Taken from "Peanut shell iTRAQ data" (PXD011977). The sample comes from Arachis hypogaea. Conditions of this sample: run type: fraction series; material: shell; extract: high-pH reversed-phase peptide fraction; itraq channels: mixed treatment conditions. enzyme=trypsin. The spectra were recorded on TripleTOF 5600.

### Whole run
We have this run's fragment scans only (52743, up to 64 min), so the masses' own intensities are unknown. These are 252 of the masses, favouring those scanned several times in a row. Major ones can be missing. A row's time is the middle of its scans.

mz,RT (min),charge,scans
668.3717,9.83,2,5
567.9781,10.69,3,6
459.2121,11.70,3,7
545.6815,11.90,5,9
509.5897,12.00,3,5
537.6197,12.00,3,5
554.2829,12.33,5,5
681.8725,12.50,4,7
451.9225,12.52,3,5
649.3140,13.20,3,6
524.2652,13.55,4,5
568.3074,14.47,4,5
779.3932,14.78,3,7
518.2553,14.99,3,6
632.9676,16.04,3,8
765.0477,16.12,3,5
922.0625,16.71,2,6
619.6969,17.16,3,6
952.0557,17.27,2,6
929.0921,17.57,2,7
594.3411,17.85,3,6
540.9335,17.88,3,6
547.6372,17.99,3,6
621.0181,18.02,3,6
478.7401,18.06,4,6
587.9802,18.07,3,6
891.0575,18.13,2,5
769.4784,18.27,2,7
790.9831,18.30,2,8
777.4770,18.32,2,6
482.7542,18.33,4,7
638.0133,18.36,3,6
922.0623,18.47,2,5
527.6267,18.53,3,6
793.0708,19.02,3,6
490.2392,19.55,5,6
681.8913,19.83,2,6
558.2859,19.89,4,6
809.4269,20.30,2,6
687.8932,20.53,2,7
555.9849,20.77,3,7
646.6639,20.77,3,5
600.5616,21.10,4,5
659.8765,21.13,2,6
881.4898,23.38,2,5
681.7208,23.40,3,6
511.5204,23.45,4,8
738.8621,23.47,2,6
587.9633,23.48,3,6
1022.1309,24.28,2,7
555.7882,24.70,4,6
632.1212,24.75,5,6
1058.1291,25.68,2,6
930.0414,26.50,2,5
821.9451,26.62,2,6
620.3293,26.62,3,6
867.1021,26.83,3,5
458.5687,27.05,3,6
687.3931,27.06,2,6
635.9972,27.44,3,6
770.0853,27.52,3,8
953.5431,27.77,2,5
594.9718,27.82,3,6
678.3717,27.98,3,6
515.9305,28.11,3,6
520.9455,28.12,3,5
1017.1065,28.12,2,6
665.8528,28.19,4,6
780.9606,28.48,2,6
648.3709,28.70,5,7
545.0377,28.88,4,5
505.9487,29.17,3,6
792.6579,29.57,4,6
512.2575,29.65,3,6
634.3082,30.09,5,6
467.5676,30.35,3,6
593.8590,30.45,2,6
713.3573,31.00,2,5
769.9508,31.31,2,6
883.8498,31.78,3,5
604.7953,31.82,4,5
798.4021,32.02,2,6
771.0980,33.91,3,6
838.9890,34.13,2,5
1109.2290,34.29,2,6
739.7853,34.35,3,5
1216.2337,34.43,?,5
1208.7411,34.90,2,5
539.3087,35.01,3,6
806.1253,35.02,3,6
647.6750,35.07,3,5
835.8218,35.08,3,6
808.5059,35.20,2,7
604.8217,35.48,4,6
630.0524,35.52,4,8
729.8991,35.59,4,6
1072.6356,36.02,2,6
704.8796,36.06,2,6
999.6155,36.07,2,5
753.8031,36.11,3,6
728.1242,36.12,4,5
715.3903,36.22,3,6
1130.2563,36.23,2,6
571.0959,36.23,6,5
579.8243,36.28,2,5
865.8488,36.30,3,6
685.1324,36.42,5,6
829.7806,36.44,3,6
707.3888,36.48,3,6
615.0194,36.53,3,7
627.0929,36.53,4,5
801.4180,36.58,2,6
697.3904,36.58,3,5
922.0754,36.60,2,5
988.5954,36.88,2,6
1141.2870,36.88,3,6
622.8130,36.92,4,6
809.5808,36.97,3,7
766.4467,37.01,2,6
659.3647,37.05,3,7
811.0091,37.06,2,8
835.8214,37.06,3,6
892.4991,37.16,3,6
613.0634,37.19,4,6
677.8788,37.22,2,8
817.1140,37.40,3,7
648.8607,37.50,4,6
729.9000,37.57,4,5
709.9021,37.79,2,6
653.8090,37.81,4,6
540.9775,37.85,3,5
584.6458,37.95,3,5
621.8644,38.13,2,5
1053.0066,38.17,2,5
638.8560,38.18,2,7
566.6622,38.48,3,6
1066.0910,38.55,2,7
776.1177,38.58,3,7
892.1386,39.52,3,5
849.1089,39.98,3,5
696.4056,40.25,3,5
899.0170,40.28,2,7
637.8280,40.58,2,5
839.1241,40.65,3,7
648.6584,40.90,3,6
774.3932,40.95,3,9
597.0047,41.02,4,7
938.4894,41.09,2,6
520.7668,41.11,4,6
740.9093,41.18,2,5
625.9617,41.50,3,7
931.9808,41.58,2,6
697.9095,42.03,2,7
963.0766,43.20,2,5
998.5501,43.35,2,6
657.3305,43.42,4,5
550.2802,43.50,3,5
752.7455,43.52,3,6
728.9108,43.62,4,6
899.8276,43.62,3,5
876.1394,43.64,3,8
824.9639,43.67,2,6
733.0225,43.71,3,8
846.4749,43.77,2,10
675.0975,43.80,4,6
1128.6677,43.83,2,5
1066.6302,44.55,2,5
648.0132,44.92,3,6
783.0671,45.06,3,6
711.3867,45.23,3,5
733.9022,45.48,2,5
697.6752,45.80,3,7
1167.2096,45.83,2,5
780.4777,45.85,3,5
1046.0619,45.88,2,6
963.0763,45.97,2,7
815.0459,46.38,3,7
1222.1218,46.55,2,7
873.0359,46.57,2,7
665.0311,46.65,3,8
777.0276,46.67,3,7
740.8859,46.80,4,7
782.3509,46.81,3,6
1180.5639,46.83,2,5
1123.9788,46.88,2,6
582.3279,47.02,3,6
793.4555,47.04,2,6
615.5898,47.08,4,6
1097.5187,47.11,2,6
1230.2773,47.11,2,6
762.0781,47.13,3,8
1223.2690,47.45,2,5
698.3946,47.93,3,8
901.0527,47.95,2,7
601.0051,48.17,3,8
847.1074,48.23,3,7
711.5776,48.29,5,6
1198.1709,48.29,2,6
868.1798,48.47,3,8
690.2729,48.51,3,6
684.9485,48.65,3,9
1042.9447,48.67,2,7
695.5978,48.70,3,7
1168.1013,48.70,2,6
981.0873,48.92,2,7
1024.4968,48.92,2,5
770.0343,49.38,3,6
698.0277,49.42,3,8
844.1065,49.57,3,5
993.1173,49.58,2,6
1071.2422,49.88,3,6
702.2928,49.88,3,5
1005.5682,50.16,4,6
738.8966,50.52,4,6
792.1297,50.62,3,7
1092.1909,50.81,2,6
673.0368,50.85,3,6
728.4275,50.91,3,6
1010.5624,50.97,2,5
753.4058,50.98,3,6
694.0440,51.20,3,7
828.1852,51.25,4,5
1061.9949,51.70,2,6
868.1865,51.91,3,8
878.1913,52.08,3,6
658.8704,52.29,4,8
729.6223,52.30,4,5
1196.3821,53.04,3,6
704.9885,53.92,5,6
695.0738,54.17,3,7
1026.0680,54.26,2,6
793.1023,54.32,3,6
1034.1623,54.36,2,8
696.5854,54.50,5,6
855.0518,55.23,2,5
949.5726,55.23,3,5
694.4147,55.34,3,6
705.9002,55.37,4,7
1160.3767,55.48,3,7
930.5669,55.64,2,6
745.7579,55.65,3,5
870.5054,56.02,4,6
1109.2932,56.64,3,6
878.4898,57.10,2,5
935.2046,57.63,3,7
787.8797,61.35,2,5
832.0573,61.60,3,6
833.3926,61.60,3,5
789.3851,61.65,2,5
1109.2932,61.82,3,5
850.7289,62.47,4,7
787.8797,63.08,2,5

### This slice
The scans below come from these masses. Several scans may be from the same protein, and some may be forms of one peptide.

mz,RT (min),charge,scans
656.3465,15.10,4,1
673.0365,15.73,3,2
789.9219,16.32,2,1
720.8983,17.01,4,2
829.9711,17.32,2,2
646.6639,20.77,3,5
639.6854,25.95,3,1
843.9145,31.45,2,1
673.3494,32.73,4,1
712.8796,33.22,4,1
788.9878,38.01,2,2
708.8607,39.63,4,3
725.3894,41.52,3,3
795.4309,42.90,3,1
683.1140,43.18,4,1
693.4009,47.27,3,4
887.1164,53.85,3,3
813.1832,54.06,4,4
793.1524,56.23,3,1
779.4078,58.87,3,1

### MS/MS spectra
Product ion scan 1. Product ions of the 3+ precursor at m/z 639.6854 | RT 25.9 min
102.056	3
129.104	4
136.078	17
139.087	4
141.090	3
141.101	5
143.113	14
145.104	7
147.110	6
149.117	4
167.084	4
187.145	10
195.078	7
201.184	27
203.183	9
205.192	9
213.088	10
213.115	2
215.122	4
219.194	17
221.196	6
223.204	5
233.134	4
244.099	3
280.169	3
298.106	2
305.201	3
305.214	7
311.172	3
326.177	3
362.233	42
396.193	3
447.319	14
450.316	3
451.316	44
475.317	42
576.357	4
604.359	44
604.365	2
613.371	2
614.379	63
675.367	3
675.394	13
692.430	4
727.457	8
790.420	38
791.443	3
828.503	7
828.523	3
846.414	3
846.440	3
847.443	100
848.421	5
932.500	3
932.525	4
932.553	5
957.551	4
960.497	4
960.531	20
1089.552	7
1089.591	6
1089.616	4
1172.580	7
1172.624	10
Best candidate: [iTRAQ8plex]-GIEADGIETLYK[iTRAQ8plex] [99%]
Fragment matches:
Imm-E	102.056
Imm-Y	136.078
cleaved tag	305.214
b1	362.233
a2	447.319
y1	451.316
b2	475.317
a3	576.357
b3	604.359
y2	614.379
b4	675.394
y3	727.457
b5	790.420
b6	847.443
y5	957.551
b7	960.531

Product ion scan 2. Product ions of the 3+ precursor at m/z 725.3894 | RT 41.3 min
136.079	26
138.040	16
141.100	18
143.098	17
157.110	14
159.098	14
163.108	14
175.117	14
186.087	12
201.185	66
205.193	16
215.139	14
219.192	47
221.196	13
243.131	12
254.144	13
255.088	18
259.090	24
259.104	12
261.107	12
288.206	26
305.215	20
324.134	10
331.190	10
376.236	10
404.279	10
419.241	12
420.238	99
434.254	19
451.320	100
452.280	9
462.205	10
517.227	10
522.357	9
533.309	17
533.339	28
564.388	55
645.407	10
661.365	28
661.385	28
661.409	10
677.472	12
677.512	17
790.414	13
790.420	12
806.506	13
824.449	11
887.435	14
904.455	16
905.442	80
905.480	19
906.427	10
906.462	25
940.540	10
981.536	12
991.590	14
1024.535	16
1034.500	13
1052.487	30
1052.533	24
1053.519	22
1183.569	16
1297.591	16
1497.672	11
Best candidate: [iTRAQ8plex]-DLQEDFMGGAEIIK[iTRAQ8plex] [99%]
Fragment matches:
GGA internal	186.087
b1	420.238
y1	451.320
b3	661.385
b4	790.420
b5-H2O	887.435
b5	905.442
y7	991.590
b6-H2O	1034.500
b6	1052.533
b7	1183.569
b9	1297.591
b11	1497.672

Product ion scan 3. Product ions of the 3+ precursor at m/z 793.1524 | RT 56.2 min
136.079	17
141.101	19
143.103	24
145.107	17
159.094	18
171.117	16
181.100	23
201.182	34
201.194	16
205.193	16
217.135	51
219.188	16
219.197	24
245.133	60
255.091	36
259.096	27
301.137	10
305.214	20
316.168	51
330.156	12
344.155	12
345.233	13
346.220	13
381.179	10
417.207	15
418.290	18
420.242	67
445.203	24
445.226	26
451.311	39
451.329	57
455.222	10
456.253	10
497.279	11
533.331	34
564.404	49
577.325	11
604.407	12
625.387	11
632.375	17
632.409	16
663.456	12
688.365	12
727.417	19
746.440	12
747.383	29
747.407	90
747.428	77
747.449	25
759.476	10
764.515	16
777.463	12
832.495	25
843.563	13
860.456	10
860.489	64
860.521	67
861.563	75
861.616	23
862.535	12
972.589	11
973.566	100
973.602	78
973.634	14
Best candidate: [iTRAQ8plex]-DLVDILPFAEVPTVLK[iTRAQ8plex] [99%]
Fragment matches:
cleaved tag	305.214
PFA internal	316.168
b1	420.242
y1	451.311
b2	533.331
y2	564.404
a3	604.407
b4	747.428
y11 2+	759.476
y4	764.515
y5-H2O	843.563
b5	860.489
y5	861.563
b6	973.602

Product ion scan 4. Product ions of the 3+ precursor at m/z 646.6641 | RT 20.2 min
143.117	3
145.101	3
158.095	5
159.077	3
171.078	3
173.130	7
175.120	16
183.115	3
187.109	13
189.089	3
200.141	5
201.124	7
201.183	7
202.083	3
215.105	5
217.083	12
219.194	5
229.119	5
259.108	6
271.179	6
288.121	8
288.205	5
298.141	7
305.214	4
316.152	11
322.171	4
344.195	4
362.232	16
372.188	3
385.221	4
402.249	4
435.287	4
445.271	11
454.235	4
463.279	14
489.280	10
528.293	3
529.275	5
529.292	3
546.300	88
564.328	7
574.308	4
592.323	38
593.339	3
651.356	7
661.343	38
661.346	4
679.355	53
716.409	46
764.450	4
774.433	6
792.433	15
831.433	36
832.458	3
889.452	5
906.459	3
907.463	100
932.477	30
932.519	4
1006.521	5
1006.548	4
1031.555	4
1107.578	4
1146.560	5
Best candidate: [iTRAQ8plex]-GTESIDVTDAVGSNIR [99%]
Fragment matches:
y1-NH3	158.095
SI-CO internal	173.130
y1	175.120
SI-H2O internal	183.115
DV-CO internal	187.109
ES-CO internal	189.089
SI internal	201.124
SN internal	202.083
DV internal	215.105
ES internal	217.083
ID internal	229.119
y2-NH3	271.179
TDA internal	288.121
y2	288.205
SID-H2O internal	298.141
cleaved tag	305.214
SID internal	316.152
b1	362.232
GSNI internal	372.188
y3-NH3	385.221
y3	402.249
a2	435.287
b2-H2O	445.271
b2	463.279
y4	489.280
y5-H2O	528.293
y5-NH3	529.275
y5	546.300
a3	564.328
b3-H2O	574.308
b3	592.323
b4-H2O	661.346
b4	679.355
y7	716.409
a5	764.450
b5-H2O	774.433
b5	792.433
y8	831.433
b6-H2O	889.452
b6	907.463
y9	932.477
b7	1006.548
y10	1031.555
b8	1107.578
y11	1146.560

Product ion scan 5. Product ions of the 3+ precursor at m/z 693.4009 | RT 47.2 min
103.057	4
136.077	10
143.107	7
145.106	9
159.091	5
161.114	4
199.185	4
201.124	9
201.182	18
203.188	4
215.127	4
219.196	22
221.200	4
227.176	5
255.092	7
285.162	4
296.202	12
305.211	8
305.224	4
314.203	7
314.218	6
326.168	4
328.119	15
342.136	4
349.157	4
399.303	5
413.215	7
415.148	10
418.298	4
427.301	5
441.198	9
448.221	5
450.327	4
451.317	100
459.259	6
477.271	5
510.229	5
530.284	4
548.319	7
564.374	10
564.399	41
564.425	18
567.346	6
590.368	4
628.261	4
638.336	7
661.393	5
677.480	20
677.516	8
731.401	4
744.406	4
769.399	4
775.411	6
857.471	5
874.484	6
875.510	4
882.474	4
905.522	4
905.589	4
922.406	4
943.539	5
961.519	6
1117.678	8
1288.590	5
Best candidate: ISLLYANVSPDDILLK[iTRAQ8plex] [98%]
Fragment matches:
Imm-Y	136.077
b2	201.124
LL internal	227.176
b3-H2O	296.202
cleaved tag	305.211
b3	314.203
PDDI internal	441.198
y1	451.317
SLLY internal	477.271
y2	564.399
b6	661.393
y3	677.480
b8-NH3	857.471
y13-NH3 2+	874.484
y5	905.589
b9-H2O	943.539
b9	961.519
y7	1117.678

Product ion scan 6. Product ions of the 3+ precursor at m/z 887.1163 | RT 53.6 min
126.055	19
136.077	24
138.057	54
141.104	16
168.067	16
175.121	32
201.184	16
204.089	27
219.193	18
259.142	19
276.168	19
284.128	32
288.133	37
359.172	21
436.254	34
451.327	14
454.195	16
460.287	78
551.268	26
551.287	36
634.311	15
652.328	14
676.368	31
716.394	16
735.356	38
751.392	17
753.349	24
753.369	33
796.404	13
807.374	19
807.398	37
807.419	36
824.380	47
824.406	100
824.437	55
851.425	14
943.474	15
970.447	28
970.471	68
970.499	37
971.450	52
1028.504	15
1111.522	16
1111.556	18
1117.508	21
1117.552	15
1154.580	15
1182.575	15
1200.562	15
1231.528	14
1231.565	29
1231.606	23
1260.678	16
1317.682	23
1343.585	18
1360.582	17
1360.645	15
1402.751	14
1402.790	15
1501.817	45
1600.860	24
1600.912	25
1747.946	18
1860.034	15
Best candidate: [iTRAQ8plex]-IDTTAFGTAVENFYM[Oxidation]TDAITR as its M+2 isotope [25%]; else [iTRAQ8plex]-IDTTAFGTAVEN[Deamidated]FYM[Oxidation]TDAITR as its M+1 isotope [15%]
Fragment matches (best match):
Imm-Y	136.077
y1	175.121
y2-NH3	259.142
y2	276.168
y4	460.287
y6	676.368
y14 2+	824.380
y20-H2O 2+	1111.522

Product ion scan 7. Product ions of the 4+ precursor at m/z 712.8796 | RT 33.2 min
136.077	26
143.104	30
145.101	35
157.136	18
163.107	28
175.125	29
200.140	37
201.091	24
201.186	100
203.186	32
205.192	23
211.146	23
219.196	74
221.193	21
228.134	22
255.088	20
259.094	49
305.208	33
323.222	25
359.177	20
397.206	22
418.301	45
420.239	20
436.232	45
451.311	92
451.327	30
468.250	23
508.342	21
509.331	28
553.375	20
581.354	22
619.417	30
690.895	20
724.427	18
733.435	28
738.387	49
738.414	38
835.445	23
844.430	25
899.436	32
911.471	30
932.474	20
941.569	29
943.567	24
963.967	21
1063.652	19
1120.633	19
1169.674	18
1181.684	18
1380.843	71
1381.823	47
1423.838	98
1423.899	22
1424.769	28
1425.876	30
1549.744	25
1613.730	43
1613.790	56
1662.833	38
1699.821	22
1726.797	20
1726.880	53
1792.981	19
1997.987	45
Best candidate: [iTRAQ8plex]-LYM[Oxidation]EARPMEDGLAEAIDDGK[iTRAQ8plex] [60%]; else [iTRAQ8plex]-LYMEARPM[Oxidation]EDGLAEAIDDGK[iTRAQ8plex] [30%]
Fragment matches (best match):
Imm-Y	136.077
b1	418.301
y1	451.311
y2	508.342
a2	553.375
b2	581.354
y4	738.387
b13 2+	899.436
b14 2+	963.967
b11	1613.790
b15	1997.987

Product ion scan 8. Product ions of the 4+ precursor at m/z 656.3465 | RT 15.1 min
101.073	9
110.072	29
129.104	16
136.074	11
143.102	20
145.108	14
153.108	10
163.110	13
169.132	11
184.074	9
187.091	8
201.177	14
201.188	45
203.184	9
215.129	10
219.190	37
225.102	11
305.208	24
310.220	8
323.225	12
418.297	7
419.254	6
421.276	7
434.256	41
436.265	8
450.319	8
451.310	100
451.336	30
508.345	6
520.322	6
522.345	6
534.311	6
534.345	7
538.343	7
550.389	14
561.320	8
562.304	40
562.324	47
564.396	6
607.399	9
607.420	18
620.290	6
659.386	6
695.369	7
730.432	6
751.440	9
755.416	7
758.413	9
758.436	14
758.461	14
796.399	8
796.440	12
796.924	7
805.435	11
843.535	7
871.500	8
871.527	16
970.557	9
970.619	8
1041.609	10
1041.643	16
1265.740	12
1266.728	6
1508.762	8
Best candidate: [iTRAQ8plex]-EQPVIVAHSENTFDGSGVK[iTRAQ8plex] [99%]
Fragment matches:
Imm-H	110.072
b1	434.256
y1	451.310
a2	534.311
y2	550.389
b2	562.304
y3	607.399
b4	758.436
b12-NH3 2+	796.924
b12 2+	805.435
b5	871.527
b7	1041.609
b9	1265.740

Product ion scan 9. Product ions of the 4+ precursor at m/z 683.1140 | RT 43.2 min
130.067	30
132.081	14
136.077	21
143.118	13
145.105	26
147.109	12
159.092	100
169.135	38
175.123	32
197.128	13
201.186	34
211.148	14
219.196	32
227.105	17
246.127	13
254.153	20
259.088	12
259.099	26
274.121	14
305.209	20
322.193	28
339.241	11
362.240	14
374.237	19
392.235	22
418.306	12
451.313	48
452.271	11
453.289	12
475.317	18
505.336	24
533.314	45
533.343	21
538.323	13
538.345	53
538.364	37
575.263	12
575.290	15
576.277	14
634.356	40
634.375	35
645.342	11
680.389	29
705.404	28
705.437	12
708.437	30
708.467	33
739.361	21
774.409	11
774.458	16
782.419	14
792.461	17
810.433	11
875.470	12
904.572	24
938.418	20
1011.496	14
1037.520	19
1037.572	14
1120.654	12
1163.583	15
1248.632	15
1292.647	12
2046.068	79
Best candidate: [iTRAQ8plex]-SLEASTSGWSWISEPVGISK[iTRAQ8plex] [90%]
Fragment matches:
Imm-W	159.092
cleaved tag	305.209
b1	392.235
y1	451.313
b2	505.336
y2	538.345
b3	634.375
b4	705.404
y4	708.467
y13 2+	875.470
y6	904.572
b8	1037.520
y8	1120.654
b10-H2O	1292.647

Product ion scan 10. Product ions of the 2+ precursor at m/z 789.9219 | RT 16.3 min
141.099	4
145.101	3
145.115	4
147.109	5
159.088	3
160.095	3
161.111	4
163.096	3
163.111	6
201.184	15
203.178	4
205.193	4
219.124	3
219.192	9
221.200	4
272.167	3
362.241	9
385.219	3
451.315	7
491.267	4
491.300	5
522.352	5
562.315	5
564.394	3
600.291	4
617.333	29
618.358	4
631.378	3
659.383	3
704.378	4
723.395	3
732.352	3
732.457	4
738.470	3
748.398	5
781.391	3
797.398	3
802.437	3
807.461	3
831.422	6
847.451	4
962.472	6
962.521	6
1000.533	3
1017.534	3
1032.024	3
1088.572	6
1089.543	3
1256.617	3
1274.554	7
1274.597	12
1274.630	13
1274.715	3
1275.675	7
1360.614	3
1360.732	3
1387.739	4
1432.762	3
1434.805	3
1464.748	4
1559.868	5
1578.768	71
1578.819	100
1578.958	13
Best candidate: [iTRAQ8plex]-GEAWVN[Deamidated]GQSIGR [55%]
Fragment matches:
Imm-W	159.088
b1	362.241
b2	491.267
b3	562.315
y11-H2O 2+	600.291
y6	617.333
y7	732.352
b4	748.398
parent-NH3 2+	781.391
y8	831.422
b5	847.451
b6	962.472

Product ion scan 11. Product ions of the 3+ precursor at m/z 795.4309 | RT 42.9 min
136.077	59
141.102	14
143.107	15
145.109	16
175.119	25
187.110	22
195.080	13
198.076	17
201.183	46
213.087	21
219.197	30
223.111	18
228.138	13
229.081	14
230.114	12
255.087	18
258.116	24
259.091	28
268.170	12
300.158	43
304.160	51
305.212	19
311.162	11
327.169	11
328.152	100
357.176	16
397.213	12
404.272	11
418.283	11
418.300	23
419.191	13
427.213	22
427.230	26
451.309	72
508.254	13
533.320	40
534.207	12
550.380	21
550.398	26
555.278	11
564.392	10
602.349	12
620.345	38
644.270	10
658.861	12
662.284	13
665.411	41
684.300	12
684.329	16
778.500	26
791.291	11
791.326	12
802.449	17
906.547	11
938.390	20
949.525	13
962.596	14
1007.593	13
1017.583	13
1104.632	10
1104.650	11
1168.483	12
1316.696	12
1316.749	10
Best candidate: [Acetyl]-ADVVQEVSVVPDPTQIDVK[iTRAQ8plex] [99%]
Fragment matches:
b2	229.081
a3	300.158
cleaved tag	305.212
b3	328.152
VQE internal	357.176
b4	427.213
y2	550.380
b5	555.278
y9 2+	658.861
y3	665.411
b6	684.329
y4	778.500
y5	906.547
y6	1007.593
y7	1104.650
y9	1316.749

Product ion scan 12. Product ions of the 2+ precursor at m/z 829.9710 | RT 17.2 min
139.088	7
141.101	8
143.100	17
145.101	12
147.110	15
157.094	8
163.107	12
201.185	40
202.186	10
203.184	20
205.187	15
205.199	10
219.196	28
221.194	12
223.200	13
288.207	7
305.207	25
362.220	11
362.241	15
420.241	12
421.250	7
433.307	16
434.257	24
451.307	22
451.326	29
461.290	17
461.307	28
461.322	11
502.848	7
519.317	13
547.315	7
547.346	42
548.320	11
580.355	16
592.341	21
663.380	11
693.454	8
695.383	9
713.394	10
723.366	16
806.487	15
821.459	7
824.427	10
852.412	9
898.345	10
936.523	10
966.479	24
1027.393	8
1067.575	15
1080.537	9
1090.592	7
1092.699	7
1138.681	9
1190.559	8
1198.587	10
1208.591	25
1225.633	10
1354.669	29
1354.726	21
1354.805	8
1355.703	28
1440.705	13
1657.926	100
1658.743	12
Best candidate: [iTRAQ8plex]-GVMMENIEK[iTRAQ8plex] [99%]
Fragment matches:
b1	362.241
a2	433.307
y1	451.326
b2	461.307
y2	580.355
b3	592.341
y3	693.454
parent-NH3 2+	821.459
b5	852.412
y5	936.523
b6	966.479
y6	1067.575
b8	1208.591

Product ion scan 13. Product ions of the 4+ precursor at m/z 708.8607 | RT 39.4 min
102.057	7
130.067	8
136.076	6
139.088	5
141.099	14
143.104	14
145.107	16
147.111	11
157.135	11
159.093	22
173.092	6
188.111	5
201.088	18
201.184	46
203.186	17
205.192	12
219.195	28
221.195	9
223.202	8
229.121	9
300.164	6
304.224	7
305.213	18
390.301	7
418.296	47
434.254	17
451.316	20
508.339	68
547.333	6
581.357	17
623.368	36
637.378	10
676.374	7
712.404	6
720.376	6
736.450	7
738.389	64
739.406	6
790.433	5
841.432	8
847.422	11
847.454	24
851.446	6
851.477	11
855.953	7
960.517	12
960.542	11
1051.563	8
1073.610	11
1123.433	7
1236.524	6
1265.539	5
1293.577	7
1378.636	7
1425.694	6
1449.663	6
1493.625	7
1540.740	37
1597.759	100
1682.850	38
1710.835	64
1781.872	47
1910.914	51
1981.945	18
Best candidate: [iTRAQ8plex]-LYMEARPMEDGLAEAIDDGK[iTRAQ8plex] [99%]
Fragment matches:
Imm-Y	136.076
EA-CO internal	173.092
EA internal	201.088
cleaved tag	305.213
a1	390.301
b1	418.296
y1	451.316
y2	508.339
b2	581.357
y3	623.368
b3	712.404
y4-H2O	720.376
y4	738.389
b4	841.432
b12-NH3 2+	847.422
y5	851.477
y7	1051.563
b9	1425.694
b10	1540.740
b11	1597.759
a12	1682.850
b12	1710.835
b13	1781.872
b14	1910.914
b15	1981.945

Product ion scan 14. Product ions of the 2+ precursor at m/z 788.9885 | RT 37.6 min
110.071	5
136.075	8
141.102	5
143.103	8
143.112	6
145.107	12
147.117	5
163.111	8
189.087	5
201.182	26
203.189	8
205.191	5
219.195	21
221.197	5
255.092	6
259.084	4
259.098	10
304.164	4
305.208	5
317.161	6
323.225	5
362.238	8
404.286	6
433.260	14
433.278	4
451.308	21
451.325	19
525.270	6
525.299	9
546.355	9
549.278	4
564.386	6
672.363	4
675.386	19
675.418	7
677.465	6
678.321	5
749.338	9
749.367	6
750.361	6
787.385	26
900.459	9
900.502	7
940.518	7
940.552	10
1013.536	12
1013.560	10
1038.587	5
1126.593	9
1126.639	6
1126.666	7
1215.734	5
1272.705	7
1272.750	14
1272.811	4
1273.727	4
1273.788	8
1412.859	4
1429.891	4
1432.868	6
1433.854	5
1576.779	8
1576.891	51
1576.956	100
Best candidate: [iTRAQ8plex]-GYFDLLIK[iTRAQ8plex] [99%]
Fragment matches:
Imm-Y	136.075
b1	362.238
y1	451.325
b2	525.299
b3	672.363
b4	787.385
b5	900.459
b6	1013.560
b7	1126.639
y7	1215.734
parent	1576.956

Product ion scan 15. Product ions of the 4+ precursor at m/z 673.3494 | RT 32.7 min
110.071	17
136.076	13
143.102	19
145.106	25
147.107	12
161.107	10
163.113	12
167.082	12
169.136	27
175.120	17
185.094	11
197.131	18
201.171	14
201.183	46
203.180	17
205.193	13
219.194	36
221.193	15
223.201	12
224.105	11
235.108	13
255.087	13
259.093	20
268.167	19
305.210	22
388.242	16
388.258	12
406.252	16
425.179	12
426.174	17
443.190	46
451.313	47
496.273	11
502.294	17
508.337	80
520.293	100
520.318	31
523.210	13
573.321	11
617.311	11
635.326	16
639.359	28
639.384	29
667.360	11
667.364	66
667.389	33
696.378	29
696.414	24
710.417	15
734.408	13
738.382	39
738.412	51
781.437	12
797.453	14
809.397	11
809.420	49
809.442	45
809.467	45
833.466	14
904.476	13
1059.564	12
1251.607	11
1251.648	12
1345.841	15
Best candidate: [iTRAQ8plex]-TNFAAPSGSNPVAIDFTGMGK[iTRAQ8plex] [99%]
Fragment matches:
PVA internal	268.167
cleaved tag	305.210
b1	406.252
y1	451.313
PVAID internal	496.273
b2-H2O	502.294
y2	508.337
b2	520.293
y3	639.384
b3	667.364
y4	696.414
b4	738.412
y5	797.453
b5	809.442
y7	1059.564
b10	1251.607

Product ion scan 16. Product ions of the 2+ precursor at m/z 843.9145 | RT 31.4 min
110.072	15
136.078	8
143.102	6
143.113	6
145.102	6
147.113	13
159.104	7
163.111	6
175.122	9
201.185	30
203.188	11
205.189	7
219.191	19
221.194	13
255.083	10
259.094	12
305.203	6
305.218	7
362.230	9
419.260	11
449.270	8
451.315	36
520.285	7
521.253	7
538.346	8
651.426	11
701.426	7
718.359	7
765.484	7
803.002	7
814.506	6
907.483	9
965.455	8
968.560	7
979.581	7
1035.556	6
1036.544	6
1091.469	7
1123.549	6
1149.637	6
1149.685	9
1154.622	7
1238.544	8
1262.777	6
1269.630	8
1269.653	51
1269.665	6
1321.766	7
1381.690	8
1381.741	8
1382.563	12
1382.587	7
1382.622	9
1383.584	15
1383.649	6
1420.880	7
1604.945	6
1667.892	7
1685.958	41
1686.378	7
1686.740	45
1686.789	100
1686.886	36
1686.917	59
Best candidate: [iTRAQ8plex]-GSFYFMEMNTR [90%]
Fragment matches:
Imm-Y	136.078
y1	175.122
b1	362.230
b2	449.270
y4	521.253
y8	1091.469
y9	1238.544

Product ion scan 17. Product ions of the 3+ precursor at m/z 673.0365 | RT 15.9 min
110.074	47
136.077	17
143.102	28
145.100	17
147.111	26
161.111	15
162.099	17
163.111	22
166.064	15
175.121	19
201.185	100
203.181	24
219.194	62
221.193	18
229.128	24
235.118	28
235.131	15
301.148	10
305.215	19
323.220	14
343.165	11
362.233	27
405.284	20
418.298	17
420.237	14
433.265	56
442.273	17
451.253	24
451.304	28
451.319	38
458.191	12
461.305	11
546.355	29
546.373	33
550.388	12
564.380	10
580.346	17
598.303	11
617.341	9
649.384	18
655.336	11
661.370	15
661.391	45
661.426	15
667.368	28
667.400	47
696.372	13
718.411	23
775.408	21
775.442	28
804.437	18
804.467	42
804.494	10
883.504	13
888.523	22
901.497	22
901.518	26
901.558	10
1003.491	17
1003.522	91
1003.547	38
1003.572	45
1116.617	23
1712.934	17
Best candidate: [iTRAQ8plex]-GALDGGLDIPHSEK[iTRAQ8plex] [99%]
Fragment matches:
Imm-H	110.074
b1	362.233
a2	405.284
b2	433.265
y5 2+	451.253
y1	451.319
b3	546.355
y3-H2O	649.384
b4	661.391
parent-NH3 3+	667.368
y3	667.400
b5	718.411
y4	804.437
y5-H2O	883.504
b7	888.523
y5	901.497
b8	1003.547
b9	1116.617

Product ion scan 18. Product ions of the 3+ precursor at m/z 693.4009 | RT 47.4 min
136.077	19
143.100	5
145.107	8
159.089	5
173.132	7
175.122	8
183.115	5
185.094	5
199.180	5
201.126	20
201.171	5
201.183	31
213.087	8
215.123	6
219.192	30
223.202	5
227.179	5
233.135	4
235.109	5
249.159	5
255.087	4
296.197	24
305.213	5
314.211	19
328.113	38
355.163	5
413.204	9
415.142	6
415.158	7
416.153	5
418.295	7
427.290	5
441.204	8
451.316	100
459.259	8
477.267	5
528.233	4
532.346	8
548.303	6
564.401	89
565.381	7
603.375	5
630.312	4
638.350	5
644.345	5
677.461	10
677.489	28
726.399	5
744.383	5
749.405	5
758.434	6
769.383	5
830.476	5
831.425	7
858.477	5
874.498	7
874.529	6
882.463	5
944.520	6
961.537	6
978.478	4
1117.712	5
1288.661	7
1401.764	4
Same precursor as scan 5 and at about the same time. Recurring here: that scan's b2, b3, b9, y1, y2 and y3.
Best candidate: ISLLYANVSPDDILLK[iTRAQ8plex] [99%]
Fragment matches:
Imm-Y	136.077
b2-H2O	183.115
SP internal	185.094
b2	201.126
PD internal	213.087
YA internal	235.109
b3-H2O	296.197
cleaved tag	305.213
b3	314.211
PDD internal	328.113
b4	427.290
y1	451.316
y2	564.401
y3	677.489
b8	874.498
b9-NH3	944.520
b9	961.537
b12	1288.661

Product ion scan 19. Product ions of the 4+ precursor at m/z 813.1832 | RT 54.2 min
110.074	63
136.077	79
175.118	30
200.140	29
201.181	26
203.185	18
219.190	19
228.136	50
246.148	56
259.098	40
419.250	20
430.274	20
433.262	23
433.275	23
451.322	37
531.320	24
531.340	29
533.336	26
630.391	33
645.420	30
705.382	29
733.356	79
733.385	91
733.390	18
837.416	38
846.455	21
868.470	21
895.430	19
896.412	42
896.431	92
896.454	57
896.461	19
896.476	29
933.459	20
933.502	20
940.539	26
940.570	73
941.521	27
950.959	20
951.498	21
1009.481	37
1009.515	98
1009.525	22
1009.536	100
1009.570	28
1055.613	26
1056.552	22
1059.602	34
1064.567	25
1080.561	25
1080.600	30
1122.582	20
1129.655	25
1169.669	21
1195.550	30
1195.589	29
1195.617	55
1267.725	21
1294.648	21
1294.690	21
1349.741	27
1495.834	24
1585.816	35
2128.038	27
Best candidate: [iTRAQ8plex]-QGNEYLINLIDSPGHVDFSSEVTAALR [99%]
Fragment matches:
Imm-H	110.074
Imm-Y	136.077
y1	175.118
y4	430.274
b1	433.275
y5	531.320
y6	630.391
a4	705.382
b4	733.385
y8	846.455
b5	896.431
y9	933.502
y18 2+	950.959
b6	1009.525
y10	1080.561
b7	1122.582
y11	1195.589
y12	1294.648
b9	1349.741
y15	1585.816
y20	2128.038

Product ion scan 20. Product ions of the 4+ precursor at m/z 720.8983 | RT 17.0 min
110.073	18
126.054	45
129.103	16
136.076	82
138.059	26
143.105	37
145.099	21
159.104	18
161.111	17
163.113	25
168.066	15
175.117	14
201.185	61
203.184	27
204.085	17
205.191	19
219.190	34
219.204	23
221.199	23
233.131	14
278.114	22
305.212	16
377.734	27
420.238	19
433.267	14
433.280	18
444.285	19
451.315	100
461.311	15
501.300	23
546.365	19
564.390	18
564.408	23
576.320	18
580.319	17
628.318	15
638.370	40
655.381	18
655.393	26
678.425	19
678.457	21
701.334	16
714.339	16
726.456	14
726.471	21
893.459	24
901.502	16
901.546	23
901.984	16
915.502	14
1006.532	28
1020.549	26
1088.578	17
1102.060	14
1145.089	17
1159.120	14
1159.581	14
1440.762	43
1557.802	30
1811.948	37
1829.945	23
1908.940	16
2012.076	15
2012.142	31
Best candidate: [iTRAQ8plex]-RGHVFEEMQRPGTPLYNIK[iTRAQ8plex] [99%]
Fragment matches:
Imm-H	110.073
Imm-Y	136.076
cleaved tag	305.212
b4 2+	377.734
y1	451.315
b1	461.311
b2-NH3	501.300
y2	564.408
b7 2+	580.319
b3-NH3	638.370
b3	655.393
y3	678.457
b5	901.546
b15 2+	1020.549
b16 2+	1102.060
b10-NH3	1557.802
b13-H2O	1811.948
b13	1829.945

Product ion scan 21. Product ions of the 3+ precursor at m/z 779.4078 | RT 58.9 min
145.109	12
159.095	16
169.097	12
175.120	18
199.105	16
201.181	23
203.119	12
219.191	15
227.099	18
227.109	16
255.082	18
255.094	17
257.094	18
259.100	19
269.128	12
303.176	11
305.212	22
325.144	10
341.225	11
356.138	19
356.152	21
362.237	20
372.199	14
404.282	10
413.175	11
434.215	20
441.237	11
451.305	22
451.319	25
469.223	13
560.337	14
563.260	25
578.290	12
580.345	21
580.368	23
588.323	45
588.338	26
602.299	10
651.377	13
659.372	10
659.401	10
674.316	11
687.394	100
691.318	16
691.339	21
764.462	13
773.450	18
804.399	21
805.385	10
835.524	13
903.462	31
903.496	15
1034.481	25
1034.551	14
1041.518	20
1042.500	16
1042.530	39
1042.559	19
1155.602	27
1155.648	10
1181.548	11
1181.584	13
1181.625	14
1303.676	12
Best candidate: [iTRAQ8plex]-GPEVPEELFMVLQEMQR [99%]
Fragment matches:
y1	175.120
y2	303.176
cleaved tag	305.212
b1	362.237
y3	434.215
a3	560.337
y4	563.260
b3	588.323
a4	659.401
b4	687.394
y5	691.318
y6	804.399
y7	903.462
b7	1042.530
b8	1155.602
y9	1181.584

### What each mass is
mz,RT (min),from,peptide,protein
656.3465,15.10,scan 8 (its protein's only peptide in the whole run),[iTRAQ8plex]-EQPVIVAHSENTFDGSGVK[iTRAQ8plex],EF-hand domain-containing protein (A0A445A7L2) (rests on one peptide)
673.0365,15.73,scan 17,[iTRAQ8plex]-GALDGGLDIPHSEK[iTRAQ8plex],Large ribosomal subunit protein uL18 C-terminal eukaryotes domain-containing protein (A0A445ACF8)
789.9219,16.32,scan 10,[iTRAQ8plex]-GEAWVN[Deamidated]GQSIGR (uncertain),"Beta-galactosidase (A0A445BVV8), if the peptide is right"
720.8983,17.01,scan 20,[iTRAQ8plex]-RGHVFEEMQRPGTPLYNIK[iTRAQ8plex],Tr-type G domain-containing protein (A0A444Y212)
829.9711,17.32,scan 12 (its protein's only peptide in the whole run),[iTRAQ8plex]-GVMMENIEK[iTRAQ8plex],Vesicle-associated membrane protein (A0A445DH96) (rests on one peptide)
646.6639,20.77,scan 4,[iTRAQ8plex]-GTESIDVTDAVGSNIR,"NADH dehydrogenase [ubiquinone] iron-sulfur protein 1, mitochondrial (A0A445DQB8)"
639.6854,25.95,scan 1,[iTRAQ8plex]-GIEADGIETLYK[iTRAQ8plex],Large ribosomal subunit protein uL18 C-terminal eukaryotes domain-containing protein (A0A445ACF8)
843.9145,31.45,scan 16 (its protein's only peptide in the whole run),[iTRAQ8plex]-GSFYFMEMNTR,biotin carboxylase (A0A445DVB4) (rests on one peptide)
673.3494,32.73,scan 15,[iTRAQ8plex]-TNFAAPSGSNPVAIDFTGMGK[iTRAQ8plex],a variant or close relative of Beta-galactosidase (A0A445BVV8)
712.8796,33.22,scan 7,[iTRAQ8plex]-LYM[Oxidation]EARPMEDGLAEAIDDGK[iTRAQ8plex] (site uncertain),Tr-type G domain-containing protein (A0A444Y212)
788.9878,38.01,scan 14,[iTRAQ8plex]-GYFDLLIK[iTRAQ8plex],NADH-cytochrome b5 reductase (A0A444WXE2)
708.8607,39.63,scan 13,[iTRAQ8plex]-LYMEARPMEDGLAEAIDDGK[iTRAQ8plex],Tr-type G domain-containing protein (A0A444Y212)
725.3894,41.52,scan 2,[iTRAQ8plex]-DLQEDFMGGAEIIK[iTRAQ8plex],Tr-type G domain-containing protein (A0A444Y212)
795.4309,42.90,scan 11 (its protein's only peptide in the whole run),[Acetyl]-ADVVQEVSVVPDPTQIDVK[iTRAQ8plex],Small ribosomal subunit protein uS7 domain-containing protein (A0A445E5B5) (rests on one peptide)
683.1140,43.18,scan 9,[iTRAQ8plex]-SLEASTSGWSWISEPVGISK[iTRAQ8plex],Beta-galactosidase (A0A445BVV8)
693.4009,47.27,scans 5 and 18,ISLLYANVSPDDILLK[iTRAQ8plex],NADH-cytochrome b5 reductase (A0A444WXE2)
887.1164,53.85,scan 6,[iTRAQ8plex]-IDTTAFGTAVENFYM[Oxidation]TDAITR as its M+2 isotope (only a guess),"NADH dehydrogenase [ubiquinone] iron-sulfur protein 1, mitochondrial (A0A445DQB8), if the peptide is right"
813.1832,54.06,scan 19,[iTRAQ8plex]-QGNEYLINLIDSPGHVDFSSEVTAALR,Tr-type G domain-containing protein (A0A444Y212)
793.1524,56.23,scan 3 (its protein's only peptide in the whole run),[iTRAQ8plex]-DLVDILPFAEVPTVLK[iTRAQ8plex],TF-B3 domain-containing protein (A0A445ED73) (rests on one peptide)
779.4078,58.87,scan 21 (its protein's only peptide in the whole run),[iTRAQ8plex]-GPEVPEELFMVLQEMQR,Disease resistance R13L4/SHOC-2-like LRR domain-containing protein (A0A444WV47) (rests on one peptide)

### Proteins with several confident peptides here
- Scans 1 and 17: 2 peptides of Large ribosomal subunit protein uL18 C-terminal eukaryotes domain-containing protein (Ahy_B02g057460, A0A445ACF8). These scans cover residues 164-177 and 229-240 of its 302 residues.
- Scans 2, 7, 13, 19 and 20: 4 peptides of Tr-type G domain-containing protein (Ahy_B08g091358, A0A444Y212). These scans cover residues 223-249, 673-686, 716-735 and 881-899 of its 972 residues.
- Scans 5, 14 and 18: 2 peptides of NADH-cytochrome b5 reductase (Ahy_B10g100658, A0A444WXE2). These scans cover residues 152-159 and 227-242 of its 335 residues.
- Scans 9 and 15: 2 peptides of Beta-galactosidase (Ahy_A08g039298, A0A445BVV8) or of its close relatives. Scan 10 may belong here too.